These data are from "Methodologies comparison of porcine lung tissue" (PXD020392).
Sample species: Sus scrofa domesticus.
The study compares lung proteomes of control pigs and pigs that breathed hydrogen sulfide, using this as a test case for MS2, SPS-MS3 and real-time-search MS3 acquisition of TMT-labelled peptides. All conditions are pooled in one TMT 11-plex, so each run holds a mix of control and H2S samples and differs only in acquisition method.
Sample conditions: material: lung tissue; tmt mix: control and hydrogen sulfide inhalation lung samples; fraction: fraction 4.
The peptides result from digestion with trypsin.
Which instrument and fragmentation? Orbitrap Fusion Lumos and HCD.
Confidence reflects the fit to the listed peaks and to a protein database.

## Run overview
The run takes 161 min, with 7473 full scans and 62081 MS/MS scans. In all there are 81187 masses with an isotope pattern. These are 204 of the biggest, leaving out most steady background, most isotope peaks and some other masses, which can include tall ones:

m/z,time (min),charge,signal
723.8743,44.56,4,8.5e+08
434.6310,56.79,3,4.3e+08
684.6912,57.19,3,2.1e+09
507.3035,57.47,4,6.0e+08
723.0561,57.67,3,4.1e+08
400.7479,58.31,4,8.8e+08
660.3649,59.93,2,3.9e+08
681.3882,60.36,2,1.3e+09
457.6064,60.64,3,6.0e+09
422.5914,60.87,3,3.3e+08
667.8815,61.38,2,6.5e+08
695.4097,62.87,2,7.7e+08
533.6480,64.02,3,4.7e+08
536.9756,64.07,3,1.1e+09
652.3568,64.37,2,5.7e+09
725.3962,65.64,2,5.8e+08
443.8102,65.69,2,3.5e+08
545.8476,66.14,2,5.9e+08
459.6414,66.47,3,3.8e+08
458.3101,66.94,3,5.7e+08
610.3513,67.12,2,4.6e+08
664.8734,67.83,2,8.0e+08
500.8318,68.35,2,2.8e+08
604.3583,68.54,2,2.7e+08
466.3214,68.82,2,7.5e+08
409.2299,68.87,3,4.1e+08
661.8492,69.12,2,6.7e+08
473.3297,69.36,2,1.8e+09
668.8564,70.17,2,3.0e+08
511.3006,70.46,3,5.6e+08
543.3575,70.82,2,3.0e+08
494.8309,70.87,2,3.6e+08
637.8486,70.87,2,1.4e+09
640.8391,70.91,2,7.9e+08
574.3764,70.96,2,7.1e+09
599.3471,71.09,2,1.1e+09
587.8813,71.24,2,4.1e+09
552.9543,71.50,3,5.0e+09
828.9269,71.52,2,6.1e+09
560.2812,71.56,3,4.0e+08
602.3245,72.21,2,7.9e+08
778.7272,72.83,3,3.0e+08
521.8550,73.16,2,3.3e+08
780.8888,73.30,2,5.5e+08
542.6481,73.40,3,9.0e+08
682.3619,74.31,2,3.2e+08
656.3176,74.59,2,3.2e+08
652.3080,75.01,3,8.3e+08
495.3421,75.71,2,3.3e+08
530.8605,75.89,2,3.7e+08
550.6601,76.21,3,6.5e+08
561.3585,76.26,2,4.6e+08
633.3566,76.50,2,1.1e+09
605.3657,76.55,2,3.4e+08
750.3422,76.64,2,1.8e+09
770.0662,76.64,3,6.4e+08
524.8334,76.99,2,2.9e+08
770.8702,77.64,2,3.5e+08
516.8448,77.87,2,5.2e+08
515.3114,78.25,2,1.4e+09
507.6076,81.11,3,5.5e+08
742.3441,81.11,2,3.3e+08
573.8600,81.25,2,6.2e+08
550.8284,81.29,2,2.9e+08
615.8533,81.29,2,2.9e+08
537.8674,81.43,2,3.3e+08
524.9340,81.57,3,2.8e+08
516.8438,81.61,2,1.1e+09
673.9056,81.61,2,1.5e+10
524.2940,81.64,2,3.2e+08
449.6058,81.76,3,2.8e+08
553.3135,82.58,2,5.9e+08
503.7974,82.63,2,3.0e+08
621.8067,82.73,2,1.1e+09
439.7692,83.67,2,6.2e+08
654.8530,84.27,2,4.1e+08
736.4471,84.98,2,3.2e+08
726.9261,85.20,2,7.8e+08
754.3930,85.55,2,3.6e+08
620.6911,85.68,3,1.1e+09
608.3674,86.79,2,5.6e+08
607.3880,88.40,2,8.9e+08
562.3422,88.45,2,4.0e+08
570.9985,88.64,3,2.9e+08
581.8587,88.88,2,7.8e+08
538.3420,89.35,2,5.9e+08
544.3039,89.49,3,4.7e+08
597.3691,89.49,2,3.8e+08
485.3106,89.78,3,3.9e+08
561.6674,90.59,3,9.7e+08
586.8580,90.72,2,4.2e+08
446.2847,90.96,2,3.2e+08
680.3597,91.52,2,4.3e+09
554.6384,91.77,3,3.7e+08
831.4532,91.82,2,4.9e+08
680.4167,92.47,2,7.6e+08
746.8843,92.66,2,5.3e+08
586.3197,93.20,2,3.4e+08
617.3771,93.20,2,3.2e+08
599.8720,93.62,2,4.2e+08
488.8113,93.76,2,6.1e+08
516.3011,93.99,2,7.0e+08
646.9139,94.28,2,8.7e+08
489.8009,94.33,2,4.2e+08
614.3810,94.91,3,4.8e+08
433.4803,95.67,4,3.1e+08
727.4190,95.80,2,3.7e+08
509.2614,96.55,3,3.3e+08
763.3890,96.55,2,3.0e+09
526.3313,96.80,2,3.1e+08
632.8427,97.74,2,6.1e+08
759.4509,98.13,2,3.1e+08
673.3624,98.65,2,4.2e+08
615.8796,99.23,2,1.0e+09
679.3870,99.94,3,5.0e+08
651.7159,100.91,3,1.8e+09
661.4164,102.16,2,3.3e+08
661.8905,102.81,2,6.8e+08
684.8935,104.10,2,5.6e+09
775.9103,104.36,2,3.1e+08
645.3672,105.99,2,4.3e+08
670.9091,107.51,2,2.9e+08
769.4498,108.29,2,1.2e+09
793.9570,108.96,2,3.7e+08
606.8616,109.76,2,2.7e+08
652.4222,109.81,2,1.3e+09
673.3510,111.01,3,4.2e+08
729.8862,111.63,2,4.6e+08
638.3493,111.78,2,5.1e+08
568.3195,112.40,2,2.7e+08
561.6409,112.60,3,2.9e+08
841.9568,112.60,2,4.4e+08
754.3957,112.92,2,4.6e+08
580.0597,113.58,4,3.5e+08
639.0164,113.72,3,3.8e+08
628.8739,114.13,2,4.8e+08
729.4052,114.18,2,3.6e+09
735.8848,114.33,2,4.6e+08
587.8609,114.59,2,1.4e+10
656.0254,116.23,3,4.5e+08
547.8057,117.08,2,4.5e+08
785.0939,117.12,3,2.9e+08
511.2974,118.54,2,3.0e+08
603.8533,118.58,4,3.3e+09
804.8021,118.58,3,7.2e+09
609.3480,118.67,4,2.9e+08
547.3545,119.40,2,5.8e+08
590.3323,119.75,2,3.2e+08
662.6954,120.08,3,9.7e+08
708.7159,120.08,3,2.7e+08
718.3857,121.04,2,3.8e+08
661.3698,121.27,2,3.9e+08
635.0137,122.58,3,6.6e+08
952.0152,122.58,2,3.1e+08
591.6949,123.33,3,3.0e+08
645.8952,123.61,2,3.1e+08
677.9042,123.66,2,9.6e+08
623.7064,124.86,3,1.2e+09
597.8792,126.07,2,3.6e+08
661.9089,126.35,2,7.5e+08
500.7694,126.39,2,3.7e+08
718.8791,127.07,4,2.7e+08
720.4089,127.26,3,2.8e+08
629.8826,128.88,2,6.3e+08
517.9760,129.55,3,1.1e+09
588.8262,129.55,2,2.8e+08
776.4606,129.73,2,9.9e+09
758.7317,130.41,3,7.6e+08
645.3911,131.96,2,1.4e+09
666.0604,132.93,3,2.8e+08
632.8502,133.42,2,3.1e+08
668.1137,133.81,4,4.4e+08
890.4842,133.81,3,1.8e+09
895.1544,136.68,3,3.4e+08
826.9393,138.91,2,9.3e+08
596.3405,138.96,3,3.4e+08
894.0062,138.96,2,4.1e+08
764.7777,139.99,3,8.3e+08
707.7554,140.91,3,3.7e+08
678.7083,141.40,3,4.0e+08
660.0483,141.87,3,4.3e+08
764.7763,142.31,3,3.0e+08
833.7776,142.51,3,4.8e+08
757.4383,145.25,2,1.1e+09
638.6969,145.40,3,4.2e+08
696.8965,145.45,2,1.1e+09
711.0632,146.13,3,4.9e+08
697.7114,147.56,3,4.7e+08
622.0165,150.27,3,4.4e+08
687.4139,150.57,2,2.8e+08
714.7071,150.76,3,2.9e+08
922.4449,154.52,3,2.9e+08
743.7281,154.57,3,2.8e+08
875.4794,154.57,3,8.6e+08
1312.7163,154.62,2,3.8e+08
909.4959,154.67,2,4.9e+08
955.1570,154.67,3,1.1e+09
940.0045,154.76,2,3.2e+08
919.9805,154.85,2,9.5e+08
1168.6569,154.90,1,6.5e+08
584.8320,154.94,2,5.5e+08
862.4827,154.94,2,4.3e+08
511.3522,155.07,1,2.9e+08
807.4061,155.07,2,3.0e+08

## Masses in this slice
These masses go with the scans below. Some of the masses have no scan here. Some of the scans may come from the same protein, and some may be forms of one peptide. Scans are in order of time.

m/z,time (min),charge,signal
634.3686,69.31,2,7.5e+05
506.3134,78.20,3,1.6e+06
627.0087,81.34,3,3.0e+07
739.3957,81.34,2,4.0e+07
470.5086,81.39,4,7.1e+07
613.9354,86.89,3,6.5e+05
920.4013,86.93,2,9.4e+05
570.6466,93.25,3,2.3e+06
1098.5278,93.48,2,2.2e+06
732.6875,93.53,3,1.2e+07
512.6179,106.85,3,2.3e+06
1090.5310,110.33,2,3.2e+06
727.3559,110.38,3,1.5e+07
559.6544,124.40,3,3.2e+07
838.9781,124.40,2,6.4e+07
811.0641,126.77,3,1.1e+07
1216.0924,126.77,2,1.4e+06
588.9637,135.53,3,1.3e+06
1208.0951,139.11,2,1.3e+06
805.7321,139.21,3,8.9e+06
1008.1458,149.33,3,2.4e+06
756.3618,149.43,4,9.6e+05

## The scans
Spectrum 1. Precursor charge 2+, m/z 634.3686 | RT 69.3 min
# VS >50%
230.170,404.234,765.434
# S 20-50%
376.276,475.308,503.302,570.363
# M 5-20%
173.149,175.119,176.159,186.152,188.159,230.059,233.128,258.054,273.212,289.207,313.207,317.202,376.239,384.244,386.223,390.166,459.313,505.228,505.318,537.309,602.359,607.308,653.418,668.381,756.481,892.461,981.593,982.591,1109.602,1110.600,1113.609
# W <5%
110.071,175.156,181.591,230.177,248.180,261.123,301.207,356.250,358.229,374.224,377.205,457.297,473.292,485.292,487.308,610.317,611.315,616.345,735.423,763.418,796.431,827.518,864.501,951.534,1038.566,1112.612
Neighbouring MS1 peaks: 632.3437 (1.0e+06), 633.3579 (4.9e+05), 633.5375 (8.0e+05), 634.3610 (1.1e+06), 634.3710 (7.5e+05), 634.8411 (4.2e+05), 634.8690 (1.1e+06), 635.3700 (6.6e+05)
Top hit: [TMT6plex]-SSVPYEK[TMT6plex] (99%)
From: Leukotriene A(4) hydrolase (AmpT, E0D7H7)
Assigned peaks:
y1	376.276
y2	505.318
y3	668.381
y4	765.434
y5	864.501
y6	951.534
b1	317.202
b2	404.234
b3	503.302
b5	763.418
b6	892.461
y2-H2O	487.308
b2-H2O	386.223
b3-H2O	485.292
a1	289.207
a2	376.239
a3	475.308
a5	735.423
PY-CO internal	233.128
PY internal	261.123
PYE internal	390.166
whole tag	230.170

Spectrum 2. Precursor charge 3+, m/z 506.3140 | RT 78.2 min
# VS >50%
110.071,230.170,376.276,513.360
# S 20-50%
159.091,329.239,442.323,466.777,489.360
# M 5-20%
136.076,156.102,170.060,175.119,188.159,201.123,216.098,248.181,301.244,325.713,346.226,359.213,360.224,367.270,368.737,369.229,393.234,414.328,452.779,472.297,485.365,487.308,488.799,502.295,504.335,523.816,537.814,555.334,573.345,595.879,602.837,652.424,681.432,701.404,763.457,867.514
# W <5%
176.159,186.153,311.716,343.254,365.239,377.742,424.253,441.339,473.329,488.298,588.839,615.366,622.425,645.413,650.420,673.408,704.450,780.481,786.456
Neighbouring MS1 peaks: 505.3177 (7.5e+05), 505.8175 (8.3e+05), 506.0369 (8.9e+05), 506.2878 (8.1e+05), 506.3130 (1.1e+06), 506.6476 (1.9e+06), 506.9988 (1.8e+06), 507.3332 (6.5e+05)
Top hit: [TMT6plex]-VIAHSQYLK[TMT6plex] (99%)
From: Bcl-2-related protein A1 (LOC102167410, A0A8D1YBS8)
Assigned peaks:
y1	376.276
y2	489.360
y3	652.424
y4	780.481
y5	867.514
b1	329.239
b2	442.323
b3	513.360
b4	650.420
b4^2	325.713
b5^2	369.229
y4-NH3	763.457
b5-H2O^2	360.224
b6-H2O^2	424.253
a1	301.244
a2	414.328
a3	485.365
a4	622.425
SQ internal	216.098
H immonium	110.071
Y immonium	136.076
whole tag	230.170

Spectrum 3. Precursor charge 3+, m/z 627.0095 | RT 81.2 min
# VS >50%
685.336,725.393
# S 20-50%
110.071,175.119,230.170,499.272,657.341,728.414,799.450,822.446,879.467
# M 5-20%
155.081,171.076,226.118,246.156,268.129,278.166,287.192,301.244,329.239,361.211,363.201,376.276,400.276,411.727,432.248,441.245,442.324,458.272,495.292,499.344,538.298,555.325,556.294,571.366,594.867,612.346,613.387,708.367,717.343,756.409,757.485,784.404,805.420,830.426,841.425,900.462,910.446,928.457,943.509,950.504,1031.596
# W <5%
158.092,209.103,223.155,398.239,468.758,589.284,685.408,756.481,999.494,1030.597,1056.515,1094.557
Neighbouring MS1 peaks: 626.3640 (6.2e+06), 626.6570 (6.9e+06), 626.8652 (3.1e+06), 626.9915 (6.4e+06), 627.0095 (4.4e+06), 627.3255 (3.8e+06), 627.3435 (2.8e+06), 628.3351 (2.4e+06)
Top hit: [TMT6plex]-VAVNDAHLLQYNHR (99%)
From: Galectin (A0A8D1CPB2)
Assigned peaks:
y1	175.119
y4	589.284
y5	717.343
y6	830.426
y7	943.509
b1	329.239
b2	400.276
b3	499.344
b4	613.387
b5	728.414
b6	799.450
b7^2	468.758
y1-NH3	158.092
a1	301.244
H immonium	110.071
whole tag	230.170

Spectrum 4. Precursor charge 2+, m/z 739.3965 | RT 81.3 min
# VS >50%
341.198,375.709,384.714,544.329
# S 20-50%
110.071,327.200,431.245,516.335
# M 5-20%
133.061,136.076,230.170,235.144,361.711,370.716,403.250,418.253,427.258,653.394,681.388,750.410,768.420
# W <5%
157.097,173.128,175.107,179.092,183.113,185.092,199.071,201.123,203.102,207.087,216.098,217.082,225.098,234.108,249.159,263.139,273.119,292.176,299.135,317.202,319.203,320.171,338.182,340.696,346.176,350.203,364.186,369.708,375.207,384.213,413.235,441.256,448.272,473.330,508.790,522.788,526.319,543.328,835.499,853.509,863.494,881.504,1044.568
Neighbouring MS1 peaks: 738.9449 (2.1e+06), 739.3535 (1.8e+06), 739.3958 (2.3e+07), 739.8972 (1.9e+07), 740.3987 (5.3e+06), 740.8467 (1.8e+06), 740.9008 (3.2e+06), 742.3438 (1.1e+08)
Top hit: [TMT6plex]-SNIHSIYVTTN (99%)
From: Nidogen-1 (NID1, F1RGY5)
Assigned peaks:
y1	133.061
y2	234.108
b1	317.202
b2	431.245
b3	544.329
b4	681.388
b5	768.420
b5^2	384.714
b6	881.504
b6^2	441.256
b7	1044.568
b7^2	522.788
y2-H2O	216.098
y2-NH3	217.082
b2-H2O	413.235
b3-H2O	526.319
b5-H2O	750.410
b5-H2O^2	375.709
b6-H2O	863.494
a2	403.250
a3	516.335
a4	653.394
a6	853.509
SI-CO internal	173.128
TT-CO internal	175.107
SI-H2O internal	183.113
TT-H2O internal	185.092
SI internal	201.123
TT internal	203.102
HS-H2O internal	207.087
HS internal	225.098
YV-CO internal	235.144
YV internal	263.139
IHS-H2O internal	320.171
IHS internal	338.182
SIY-H2O internal	346.176
SIY internal	364.186
H immonium	110.071
Y immonium	136.076
whole tag	230.170

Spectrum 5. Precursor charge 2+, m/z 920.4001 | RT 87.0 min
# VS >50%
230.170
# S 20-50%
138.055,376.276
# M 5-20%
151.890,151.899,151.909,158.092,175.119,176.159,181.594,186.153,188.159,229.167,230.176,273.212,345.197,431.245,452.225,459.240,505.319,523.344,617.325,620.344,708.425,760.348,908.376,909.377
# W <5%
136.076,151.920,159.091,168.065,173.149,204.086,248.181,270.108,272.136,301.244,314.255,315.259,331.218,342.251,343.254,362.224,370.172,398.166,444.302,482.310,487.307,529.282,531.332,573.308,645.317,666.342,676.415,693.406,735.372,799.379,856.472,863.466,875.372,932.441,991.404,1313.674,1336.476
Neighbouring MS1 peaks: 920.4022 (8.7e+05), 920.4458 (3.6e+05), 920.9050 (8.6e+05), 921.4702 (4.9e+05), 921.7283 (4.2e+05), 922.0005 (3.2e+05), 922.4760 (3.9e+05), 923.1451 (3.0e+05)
Top hit: [TMT6plex]-DNWDDDDDDEK[TMT6plex] (99%)
From: Eukaryotic translation initiation factor 3 subunit J (EIF3J, A0A4X1VCB2)
Assigned peaks:
y1	376.276
y2	505.319
y3	620.344
y4	735.372
b1	345.197
b2	459.240
b3	645.317
b4	760.348
b5	875.372
y2-H2O	487.307
a2	431.245
a3	617.325
W immonium	159.091
whole tag	230.170

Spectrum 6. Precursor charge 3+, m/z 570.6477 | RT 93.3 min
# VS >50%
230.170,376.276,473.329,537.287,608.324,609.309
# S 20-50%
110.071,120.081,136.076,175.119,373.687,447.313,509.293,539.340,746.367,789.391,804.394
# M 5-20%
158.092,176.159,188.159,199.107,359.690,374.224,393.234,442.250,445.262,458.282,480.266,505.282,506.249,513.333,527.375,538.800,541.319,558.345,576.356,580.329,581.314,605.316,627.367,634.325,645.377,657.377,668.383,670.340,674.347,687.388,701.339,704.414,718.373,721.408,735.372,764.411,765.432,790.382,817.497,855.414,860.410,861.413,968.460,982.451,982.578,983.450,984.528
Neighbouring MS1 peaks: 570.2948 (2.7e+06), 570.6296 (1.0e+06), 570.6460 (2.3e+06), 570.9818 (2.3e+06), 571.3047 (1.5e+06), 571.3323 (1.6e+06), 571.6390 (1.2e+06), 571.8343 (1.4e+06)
Top hit: [TMT6plex]-YSEHFLQEAK[TMT6plex] (99%)
From: Glycosyltransferase 8 domain-containing protein 2 (GLT8D2, A0A8D0SAC3)
Assigned peaks:
y1	376.276
y2	447.313
y3	576.356
y4	704.414
y5	817.497
b1	393.234
b2	480.266
b3	609.309
b4	746.367
b4^2	373.687
y3-H2O	558.345
y4-NH3	687.388
a3	581.314
a4	718.373
H immonium	110.071
F immonium	120.081
Y immonium	136.076
whole tag	230.170
Probable co-eluting peptide: [TMT6plex]-SGYAIQADEEQLR [z=3] - y1 175.119, b2 374.224, b3 537.287, b4 608.324, y5 674.347, b5 721.408, y7 860.410

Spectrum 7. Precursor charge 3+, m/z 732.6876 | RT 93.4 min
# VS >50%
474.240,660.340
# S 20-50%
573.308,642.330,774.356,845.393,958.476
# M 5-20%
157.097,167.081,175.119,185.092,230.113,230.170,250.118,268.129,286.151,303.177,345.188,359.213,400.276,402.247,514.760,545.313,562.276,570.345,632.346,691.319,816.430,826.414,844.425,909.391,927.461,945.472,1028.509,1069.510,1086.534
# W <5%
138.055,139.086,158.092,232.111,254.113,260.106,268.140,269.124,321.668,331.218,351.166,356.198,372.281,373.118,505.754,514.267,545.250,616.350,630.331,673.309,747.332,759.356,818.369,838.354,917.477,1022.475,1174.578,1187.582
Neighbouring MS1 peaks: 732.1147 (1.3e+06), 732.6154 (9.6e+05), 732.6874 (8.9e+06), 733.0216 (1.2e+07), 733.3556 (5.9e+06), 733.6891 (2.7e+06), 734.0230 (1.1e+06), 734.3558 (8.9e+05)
Top hit: [TMT6plex]-EDVSPSTTQLAM[Oxidation]EC[Carbamidomethyl]VQR (99%)
From: Nidogen-1 (NID1, F1RGY5)
Assigned peaks:
y1	175.119
y2	303.177
y3	402.247
y4	562.276
y5	691.319
y6	838.354
y7	909.391
y8	1022.475
b1	359.213
b2	474.240
b3	573.308
b4	660.340
b6	844.425
b7	945.472
b9	1174.578
y1-NH3	158.092
y2-NH3	286.151
y4-NH3	545.250
y5-H2O	673.309
y6-CH4SO	774.356
y7-CH4SO	845.393
y8-CH4SO	958.476
y9-CH4SO	1086.534
y10-CH4SO	1187.582
b4-H2O	642.330
b6-H2O	826.414
b7-H2O	927.461
b8-H2O	1028.509
a1	331.218
a3	545.313
a4	632.346
a6	816.430
a7	917.477
SP-CO internal	157.097
SP-H2O internal	167.081
SP internal	185.092
TQ internal	230.113
C[Carbamidomethyl]V-CO internal	232.111
C[Carbamidomethyl]V internal	260.106
whole tag	230.170

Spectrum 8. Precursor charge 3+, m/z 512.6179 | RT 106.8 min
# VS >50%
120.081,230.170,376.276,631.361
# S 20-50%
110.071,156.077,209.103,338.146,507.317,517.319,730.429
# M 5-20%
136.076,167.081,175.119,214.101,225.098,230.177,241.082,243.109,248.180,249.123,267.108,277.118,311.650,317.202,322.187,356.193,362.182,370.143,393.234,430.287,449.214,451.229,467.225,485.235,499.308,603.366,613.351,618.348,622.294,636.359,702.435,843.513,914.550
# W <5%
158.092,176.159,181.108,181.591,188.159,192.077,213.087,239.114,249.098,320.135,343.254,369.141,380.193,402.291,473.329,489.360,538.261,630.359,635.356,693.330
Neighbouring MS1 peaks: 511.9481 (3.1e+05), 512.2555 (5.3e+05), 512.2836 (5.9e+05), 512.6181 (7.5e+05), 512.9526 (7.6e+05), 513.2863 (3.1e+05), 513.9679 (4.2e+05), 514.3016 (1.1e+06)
Top hit: [TMT6plex]-SLSNVIAHEISH (99%)
From: Leukotriene A(4) hydrolase (AmpT, E0D7H7)
Assigned peaks:
y1	156.077
y2	243.109
y3	356.193
y4	485.235
y5	622.294
y5^2	311.650
y6	693.330
b1	317.202
b2	430.287
b3	517.319
b4	631.361
b5	730.429
b6	843.513
b7	914.550
y2-H2O	225.098
y4-H2O	467.225
b3-H2O	499.308
b4-H2O	613.351
a2	402.291
a4	603.366
a5	702.435
AH-CO internal	181.108
AH internal	209.103
HE-CO internal	239.114
HE-H2O internal	249.098
HE internal	267.108
AHE-H2O internal	320.135
IAH internal	322.187
AHE internal	338.146
HEI-H2O internal	362.182
HEI internal	380.193
IAHE internal	451.229
H immonium	110.071
whole tag	230.170

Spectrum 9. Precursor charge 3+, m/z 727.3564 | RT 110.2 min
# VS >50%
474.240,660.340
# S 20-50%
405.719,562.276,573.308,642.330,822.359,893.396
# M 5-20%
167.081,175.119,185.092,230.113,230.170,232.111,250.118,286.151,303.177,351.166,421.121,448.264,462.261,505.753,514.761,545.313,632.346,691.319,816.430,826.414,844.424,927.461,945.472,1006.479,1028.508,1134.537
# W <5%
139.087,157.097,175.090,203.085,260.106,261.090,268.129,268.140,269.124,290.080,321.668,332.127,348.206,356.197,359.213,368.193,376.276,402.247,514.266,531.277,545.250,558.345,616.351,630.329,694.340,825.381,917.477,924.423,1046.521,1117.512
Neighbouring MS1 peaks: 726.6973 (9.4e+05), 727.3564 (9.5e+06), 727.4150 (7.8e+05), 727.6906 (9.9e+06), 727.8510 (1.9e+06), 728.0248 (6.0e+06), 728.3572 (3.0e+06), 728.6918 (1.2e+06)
Compared with scan 7, this peptide measures about 15.99 Da lighter. Recurring here: that scan's b4, b6, b7, y1, y2, y3, y4 and y5. Moved by the same mass: scan 7's y6 to 822.359, y7 to 893.396, y8 to 1006.479.
Top hit: [TMT6plex]-EDVSPSTTQLAMEC[Carbamidomethyl]VQR (99%)
From: Nidogen-1 (NID1, F1RGY5)
Assigned peaks:
y1	175.119
y2	303.177
y3	402.247
y4	562.276
y5	691.319
y6	822.359
y7	893.396
y8	1006.479
y9	1134.537
b1	359.213
b2	474.240
b3	573.308
b4	660.340
b6	844.424
b7	945.472
b8	1046.521
y2-NH3	286.151
y4-NH3	545.250
y9-NH3	1117.512
b4-H2O	642.330
b6-H2O	826.414
b7-H2O	927.461
b8-H2O	1028.508
a3	545.313
a4	632.346
a6	816.430
a7	917.477
SP-CO internal	157.097
SP-H2O internal	167.081
AM-CO internal	175.090
SP internal	185.092
AM internal	203.085
TQ internal	230.113
C[Carbamidomethyl]V-CO internal	232.111
C[Carbamidomethyl]V internal	260.106
ME internal	261.090
EC[Carbamidomethyl] internal	290.080
AME internal	332.127
MEC[Carbamidomethyl] internal	421.121
whole tag	230.170

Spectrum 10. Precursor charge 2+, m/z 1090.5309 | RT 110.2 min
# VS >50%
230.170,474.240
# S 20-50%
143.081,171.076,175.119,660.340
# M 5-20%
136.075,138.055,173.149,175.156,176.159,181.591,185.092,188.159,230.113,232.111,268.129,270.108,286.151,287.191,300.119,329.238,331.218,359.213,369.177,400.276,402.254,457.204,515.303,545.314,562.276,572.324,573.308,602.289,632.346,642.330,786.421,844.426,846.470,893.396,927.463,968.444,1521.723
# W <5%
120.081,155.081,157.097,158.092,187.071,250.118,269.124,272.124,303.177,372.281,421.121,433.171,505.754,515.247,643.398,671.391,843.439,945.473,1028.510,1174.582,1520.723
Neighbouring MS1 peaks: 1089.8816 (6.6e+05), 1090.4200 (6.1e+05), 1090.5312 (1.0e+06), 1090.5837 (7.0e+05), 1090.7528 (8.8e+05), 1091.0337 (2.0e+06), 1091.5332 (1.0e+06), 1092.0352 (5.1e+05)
The same neutral mass as scan 9, in a different charge state and at about the same time. The peaks in common include scan 9's b3, b4, b6, b7, y1, y2, y4 and y7.
Top hit: [TMT6plex]-EDVSPSTTQLAMEC[Carbamidomethyl]VQR (99%)
From: Nidogen-1 (NID1, F1RGY5)
Assigned peaks:
y1	175.119
y2	303.177
y4	562.276
y7	893.396
y13	1520.723
b1	359.213
b2	474.240
b3	573.308
b4	660.340
b6	844.426
b7	945.473
b9	1174.582
y1-NH3	158.092
y2-NH3	286.151
b4-H2O	642.330
b7-H2O	927.463
b8-H2O	1028.510
a1	331.218
a3	545.314
a4	632.346
SPS internal	272.124
MEC[Carbamidomethyl] internal	421.121
PSTTQ internal	515.247
whole tag	230.170
y13 iso1	1521.723

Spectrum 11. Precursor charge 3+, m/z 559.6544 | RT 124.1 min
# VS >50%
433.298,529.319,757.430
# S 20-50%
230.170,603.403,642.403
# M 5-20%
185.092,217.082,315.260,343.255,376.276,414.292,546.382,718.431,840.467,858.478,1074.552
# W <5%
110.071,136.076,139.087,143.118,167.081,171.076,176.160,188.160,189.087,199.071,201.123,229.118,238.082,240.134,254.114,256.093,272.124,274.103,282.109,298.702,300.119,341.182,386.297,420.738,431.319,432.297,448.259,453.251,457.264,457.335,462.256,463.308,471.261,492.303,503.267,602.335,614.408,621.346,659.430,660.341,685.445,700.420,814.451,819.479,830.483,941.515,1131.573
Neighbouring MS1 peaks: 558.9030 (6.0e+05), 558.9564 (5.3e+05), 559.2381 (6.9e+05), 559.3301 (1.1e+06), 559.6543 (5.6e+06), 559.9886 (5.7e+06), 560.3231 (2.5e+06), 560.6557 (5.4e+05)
Top hit: [TMT6plex]-LADLDTTDGLGK[TMT6plex] (99%)
From: Nidogen-1 (NID1, F1RGY5)
Assigned peaks:
y1	376.276
y2	433.298
y3	546.382
y4	603.403
y5	718.431
y6	819.479
b1	343.255
b2	414.292
b3	529.319
b4	642.403
b5	757.430
b6	858.478
b8	1074.552
b9	1131.573
y5-H2O	700.420
b6-H2O	840.467
b7-H2O	941.515
a1	315.260
a2	386.297
a4	614.408
a6	830.483
DT-CO internal	189.087
DT-H2O internal	199.071
DL-CO internal	201.123
DT internal	217.082
DL internal	229.118
TDG-H2O internal	256.093
TDG internal	274.103
whole tag	230.170

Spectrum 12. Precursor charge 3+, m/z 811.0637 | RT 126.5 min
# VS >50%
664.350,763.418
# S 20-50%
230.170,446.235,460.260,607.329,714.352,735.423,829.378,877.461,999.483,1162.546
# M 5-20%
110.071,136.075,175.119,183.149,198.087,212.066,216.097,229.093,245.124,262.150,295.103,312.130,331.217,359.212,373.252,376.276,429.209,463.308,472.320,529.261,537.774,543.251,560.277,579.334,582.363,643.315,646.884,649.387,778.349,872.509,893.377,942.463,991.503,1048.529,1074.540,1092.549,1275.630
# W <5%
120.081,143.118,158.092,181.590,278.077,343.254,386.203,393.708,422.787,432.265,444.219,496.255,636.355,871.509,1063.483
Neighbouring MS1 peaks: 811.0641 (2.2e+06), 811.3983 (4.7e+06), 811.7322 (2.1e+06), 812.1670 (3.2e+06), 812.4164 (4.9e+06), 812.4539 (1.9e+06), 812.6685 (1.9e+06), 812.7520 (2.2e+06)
Top hit: [TMT6plex]-ETFGVNNTIYGIDAM[Oxidation]NPSSR (99%)
From: Eukaryotic translation initiation factor 3 subunit J (EIF3J, A0A4X1VCB2)
Assigned peaks:
y1	175.119
y2	262.150
y4	446.235
y5	560.277
y7	778.349
y8	893.377
y10	1063.483
b1	359.212
b2	460.260
b3	607.329
b4	664.350
b5	763.418
b6	877.461
b7	991.503
b8	1092.549
y1-NH3	158.092
y2-NH3	245.124
y4-NH3	429.209
y5-NH3	543.251
y6-CH4SO	643.315
y7-CH4SO	714.352
y8-CH4SO	829.378
y9-CH4SO	942.463
y10-CH4SO	999.483
y11-CH4SO	1162.546
y12-CH4SO	1275.630
b8-H2O	1074.540
a1	331.217
a2	432.265
a3	579.334
a4	636.355
a5	735.423
NT-H2O internal	198.087
NT internal	216.097
NN internal	229.093
F immonium	120.081
Y immonium	136.075
whole tag	230.170

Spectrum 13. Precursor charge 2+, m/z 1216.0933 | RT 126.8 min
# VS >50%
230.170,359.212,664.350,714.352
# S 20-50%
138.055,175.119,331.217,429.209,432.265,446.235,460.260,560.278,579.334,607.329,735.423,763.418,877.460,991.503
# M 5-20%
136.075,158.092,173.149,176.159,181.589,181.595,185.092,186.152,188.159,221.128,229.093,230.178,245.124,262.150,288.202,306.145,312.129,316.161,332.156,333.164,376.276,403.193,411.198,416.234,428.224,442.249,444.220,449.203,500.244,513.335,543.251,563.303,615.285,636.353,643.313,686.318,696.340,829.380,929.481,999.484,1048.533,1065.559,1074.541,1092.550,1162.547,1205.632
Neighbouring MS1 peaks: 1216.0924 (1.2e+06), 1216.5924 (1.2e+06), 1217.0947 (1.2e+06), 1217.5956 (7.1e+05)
Same neutral mass as scan 12, in a different charge state and at about the same time. The peaks in common include that scan's b5, b6, b7, b8, y1, y2, y4 and y5.
Top hit: [TMT6plex]-ETFGVNNTIYGIDAM[Oxidation]NPSSR (99%)
From: Eukaryotic translation initiation factor 3 subunit J (EIF3J, A0A4X1VCB2)
Assigned peaks:
y1	175.119
y2	262.150
y4	446.235
y5	560.278
b1	359.212
b2	460.260
b3	607.329
b4	664.350
b5	763.418
b6	877.460
b7	991.503
b8	1092.550
b9	1205.632
y1-NH3	158.092
y2-NH3	245.124
y3-NH3	332.156
y4-H2O	428.224
y4-NH3	429.209
y5-NH3	543.251
y6-CH4SO	643.313
y7-CH4SO	714.352
y8-CH4SO	829.380
y10-CH4SO	999.484
y11-CH4SO	1162.547
b2-H2O	442.249
b8-H2O	1074.541
a1	331.217
a2	432.265
a3	579.334
a4	636.353
a5	735.423
PS internal	185.092
NN internal	229.093
TFG internal	306.145
YGID internal	449.203
Y immonium	136.075
whole tag	230.170

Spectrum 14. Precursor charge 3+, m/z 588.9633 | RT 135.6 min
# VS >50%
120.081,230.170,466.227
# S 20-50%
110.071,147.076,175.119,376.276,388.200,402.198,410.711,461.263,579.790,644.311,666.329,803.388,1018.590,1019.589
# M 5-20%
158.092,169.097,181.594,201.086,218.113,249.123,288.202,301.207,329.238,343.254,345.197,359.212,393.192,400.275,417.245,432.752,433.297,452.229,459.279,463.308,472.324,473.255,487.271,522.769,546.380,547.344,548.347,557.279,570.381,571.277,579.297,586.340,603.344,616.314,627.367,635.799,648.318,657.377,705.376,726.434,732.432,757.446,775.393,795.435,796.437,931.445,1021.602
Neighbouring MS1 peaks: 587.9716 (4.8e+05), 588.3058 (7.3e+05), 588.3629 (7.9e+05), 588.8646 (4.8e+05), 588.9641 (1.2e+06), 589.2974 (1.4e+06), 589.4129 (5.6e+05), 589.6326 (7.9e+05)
Top hit: [TMT6plex]-DFSSHQLNEFLAQ (99%)
From: Leukotriene A(4) hydrolase (AmpT, E0D7H7)
Assigned peaks:
y1	147.076
y2	218.113
b1	345.197
b3	579.297
b4	666.329
b5	803.388
b5^2	402.198
b6	931.445
b6^2	466.227
b7^2	522.769
b8^2	579.790
b9^2	644.311
y2-NH3	201.086
b4-H2O	648.318
b5-H2O^2	393.192
b8-NH3^2	571.277
b9-NH3^2	635.799
a5	775.393
H immonium	110.071
F immonium	120.081
whole tag	230.170

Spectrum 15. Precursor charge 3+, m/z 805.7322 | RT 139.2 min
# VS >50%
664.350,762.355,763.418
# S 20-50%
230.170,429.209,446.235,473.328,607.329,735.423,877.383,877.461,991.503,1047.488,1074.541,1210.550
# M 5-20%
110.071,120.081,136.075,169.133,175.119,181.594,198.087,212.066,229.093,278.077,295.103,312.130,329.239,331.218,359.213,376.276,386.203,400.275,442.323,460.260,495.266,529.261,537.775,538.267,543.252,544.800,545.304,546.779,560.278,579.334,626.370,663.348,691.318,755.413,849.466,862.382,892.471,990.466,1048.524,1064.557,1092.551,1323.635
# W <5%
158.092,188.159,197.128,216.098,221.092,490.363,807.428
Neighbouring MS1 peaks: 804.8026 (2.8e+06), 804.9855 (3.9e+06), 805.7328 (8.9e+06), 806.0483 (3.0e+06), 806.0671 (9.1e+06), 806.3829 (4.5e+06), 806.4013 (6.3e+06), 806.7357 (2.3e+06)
Relative to scan 12, the neutral mass is about 15.99 Da lighter. Recurring here: scan 12's b4, b5, b6, b7, b8, y1, y4 and y5. Moved by the same mass: that scan's y7 to 762.355, y8 to 877.383, y10 to 1047.488.
Top hit: [TMT6plex]-ETFGVNNTIYGIDAMNPSSR (99%)
From: Eukaryotic translation initiation factor 3 subunit J (EIF3J, A0A4X1VCB2)
Assigned peaks:
y1	175.119
y4	446.235
y5	560.278
y6	691.318
y7	762.355
y8	877.383
y9	990.466
y10	1047.488
y11	1210.550
y12	1323.635
b1	359.213
b2	460.260
b3	607.329
b4	664.350
b5	763.418
b6	877.461
b7	991.503
b8	1092.551
y1-NH3	158.092
y4-NH3	429.209
y5-NH3	543.252
b8-H2O	1074.541
a1	331.218
a3	579.334
a5	735.423
a6	849.466
a8	1064.557
NT-H2O internal	198.087
NT internal	216.098
YG internal	221.092
NN internal	229.093
F immonium	120.081
Y immonium	136.075
whole tag	230.170

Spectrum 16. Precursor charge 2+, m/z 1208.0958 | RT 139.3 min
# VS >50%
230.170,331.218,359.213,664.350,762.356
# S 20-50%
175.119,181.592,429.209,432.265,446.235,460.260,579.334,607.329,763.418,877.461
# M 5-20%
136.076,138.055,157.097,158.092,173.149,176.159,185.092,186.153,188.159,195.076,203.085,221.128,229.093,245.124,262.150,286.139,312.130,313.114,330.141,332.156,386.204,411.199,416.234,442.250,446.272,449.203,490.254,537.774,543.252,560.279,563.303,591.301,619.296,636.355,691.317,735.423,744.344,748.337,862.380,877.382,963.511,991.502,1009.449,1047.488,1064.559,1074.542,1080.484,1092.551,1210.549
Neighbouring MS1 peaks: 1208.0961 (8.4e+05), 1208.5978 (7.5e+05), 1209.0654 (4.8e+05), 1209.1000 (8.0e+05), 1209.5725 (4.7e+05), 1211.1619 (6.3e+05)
The same neutral mass as scan 15, in a different charge state and at about the same time. The peaks in common include that scan's y1, y4, y5, y6, y7, y8, y10 and y11.
Top hit: [TMT6plex]-ETFGVNNTIYGIDAMNPSSR (99%)
From: Eukaryotic translation initiation factor 3 subunit J (EIF3J, A0A4X1VCB2)
Assigned peaks:
y1	175.119
y2	262.150
y4	446.235
y5	560.279
y6	691.317
y7	762.356
y8	877.382
y10	1047.488
y11	1210.549
b1	359.213
b2	460.260
b3	607.329
b4	664.350
b5	763.418
b6	877.461
b7	991.502
b8	1092.551
y1-NH3	158.092
y2-NH3	245.124
y3-NH3	332.156
y4-NH3	429.209
y5-NH3	543.252
y7-H2O	744.344
b2-H2O	442.250
b8-H2O	1074.542
a1	331.218
a2	432.265
a3	579.334
a4	636.355
a5	735.423
a7	963.511
a8	1064.559
GV internal	157.097
PS internal	185.092
AM internal	203.085
NN internal	229.093
GID internal	286.139
NNT-H2O internal	312.130
NNT internal	330.141
YGID internal	449.203
Y immonium	136.076
whole tag	230.170

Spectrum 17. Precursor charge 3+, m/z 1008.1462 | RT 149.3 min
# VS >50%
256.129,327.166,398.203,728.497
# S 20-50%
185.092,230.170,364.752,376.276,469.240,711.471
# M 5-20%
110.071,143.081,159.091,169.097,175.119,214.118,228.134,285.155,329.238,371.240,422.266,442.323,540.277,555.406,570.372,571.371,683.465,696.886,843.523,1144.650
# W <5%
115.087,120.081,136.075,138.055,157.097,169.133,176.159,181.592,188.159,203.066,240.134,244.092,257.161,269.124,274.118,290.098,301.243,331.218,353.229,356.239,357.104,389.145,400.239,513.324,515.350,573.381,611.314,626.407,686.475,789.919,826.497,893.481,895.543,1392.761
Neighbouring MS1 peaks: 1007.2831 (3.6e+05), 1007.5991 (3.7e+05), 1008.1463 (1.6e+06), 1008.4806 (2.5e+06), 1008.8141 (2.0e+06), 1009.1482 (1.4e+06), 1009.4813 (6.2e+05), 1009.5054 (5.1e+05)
Top hit: [Acetyl]-AAAAAAAAAGDSDSWDADTFSVDDPVRK[TMT6plex] (90%)
From: Eukaryotic translation initiation factor 3 subunit J (EIF3J, A0A4X1VCB2)
Assigned peaks:
y1	376.276
y4	728.497
y4^2	364.752
y5	843.523
y5^2	422.266
y8	1144.650
y10	1392.761
y10^2	696.886
y12^2	789.919
b2	185.092
b3	256.129
b4	327.166
b5	398.203
b6	469.240
b7	540.277
b8	611.314
y2-NH3	515.350
y4-NH3	711.471
y4-NH3^2	356.239
y5-NH3	826.497
a2	157.097
a3	228.134
AA-CO internal	115.087
AA internal	143.081
DS internal	203.066
AAA internal	214.118
AGD internal	244.092
SW internal	274.118
AAAA internal	285.155
SDS internal	290.098
PVR internal	353.229
DSW internal	389.145
F immonium	120.081
W immonium	159.091
whole tag	230.170

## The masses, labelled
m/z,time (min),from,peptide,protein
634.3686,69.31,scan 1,[TMT6plex]-SSVPYEK[TMT6plex],AmpT
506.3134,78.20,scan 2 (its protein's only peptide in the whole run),[TMT6plex]-VIAHSQYLK[TMT6plex],Bcl-2-related protein A1 (A0A8D1YBS8) (rests on one peptide)
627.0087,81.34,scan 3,[TMT6plex]-VAVNDAHLLQYNHR,Galectin (A0A8D1CPB2)
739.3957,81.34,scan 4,[TMT6plex]-SNIHSIYVTTN,NID1
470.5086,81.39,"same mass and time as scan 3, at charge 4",[TMT6plex]-VAVNDAHLLQYNHR,Galectin (A0A8D1CPB2)
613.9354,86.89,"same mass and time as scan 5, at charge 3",[TMT6plex]-DNWDDDDDDEK[TMT6plex],EIF3J
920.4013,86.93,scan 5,[TMT6plex]-DNWDDDDDDEK[TMT6plex],EIF3J
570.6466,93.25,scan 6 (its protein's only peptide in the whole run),[TMT6plex]-YSEHFLQEAK[TMT6plex],GLT8D2 (rests on one peptide)
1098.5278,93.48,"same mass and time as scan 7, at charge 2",[TMT6plex]-EDVSPSTTQLAM[Oxidation]EC[Carbamidomethyl]VQR,NID1
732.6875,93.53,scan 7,[TMT6plex]-EDVSPSTTQLAM[Oxidation]EC[Carbamidomethyl]VQR,NID1
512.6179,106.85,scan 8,[TMT6plex]-SLSNVIAHEISH,AmpT
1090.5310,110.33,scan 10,[TMT6plex]-EDVSPSTTQLAMEC[Carbamidomethyl]VQR,NID1
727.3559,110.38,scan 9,[TMT6plex]-EDVSPSTTQLAMEC[Carbamidomethyl]VQR,NID1
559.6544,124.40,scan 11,[TMT6plex]-LADLDTTDGLGK[TMT6plex],NID1
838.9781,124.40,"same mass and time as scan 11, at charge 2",[TMT6plex]-LADLDTTDGLGK[TMT6plex],NID1
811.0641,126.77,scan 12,[TMT6plex]-ETFGVNNTIYGIDAM[Oxidation]NPSSR,EIF3J
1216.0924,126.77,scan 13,[TMT6plex]-ETFGVNNTIYGIDAM[Oxidation]NPSSR,EIF3J
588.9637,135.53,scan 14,[TMT6plex]-DFSSHQLNEFLAQ,AmpT
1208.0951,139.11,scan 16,[TMT6plex]-ETFGVNNTIYGIDAMNPSSR,EIF3J
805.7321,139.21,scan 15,[TMT6plex]-ETFGVNNTIYGIDAMNPSSR,EIF3J
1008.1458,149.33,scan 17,[Acetyl]-AAAAAAAAAGDSDSWDADTFSVDDPVRK[TMT6plex],EIF3J
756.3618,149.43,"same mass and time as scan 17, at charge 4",[Acetyl]-AAAAAAAAAGDSDSWDADTFSVDDPVRK[TMT6plex],EIF3J

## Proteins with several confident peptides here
- Scans 1, 8 and 14: 3 peptides of Leukotriene A(4) hydrolase (AmpT, E0D7H7). These scans cover residues 289-300, 380-386 and 494-506 of its 611 residues.
- Scans 4, 7, 9, 10 and 11: 3 peptides of Nidogen-1 (NID1, F1RGY5). These scans cover residues 69-79, 108-119 and 124-140 of its 1309 residues.
- Scans 5, 12, 13, 15, 16 and 17: 3 peptides of Eukaryotic translation initiation factor 3 subunit J (EIF3J, A0A4X1VCB2). These scans cover residues 2-29, 52-62 and 137-156 of its 261 residues.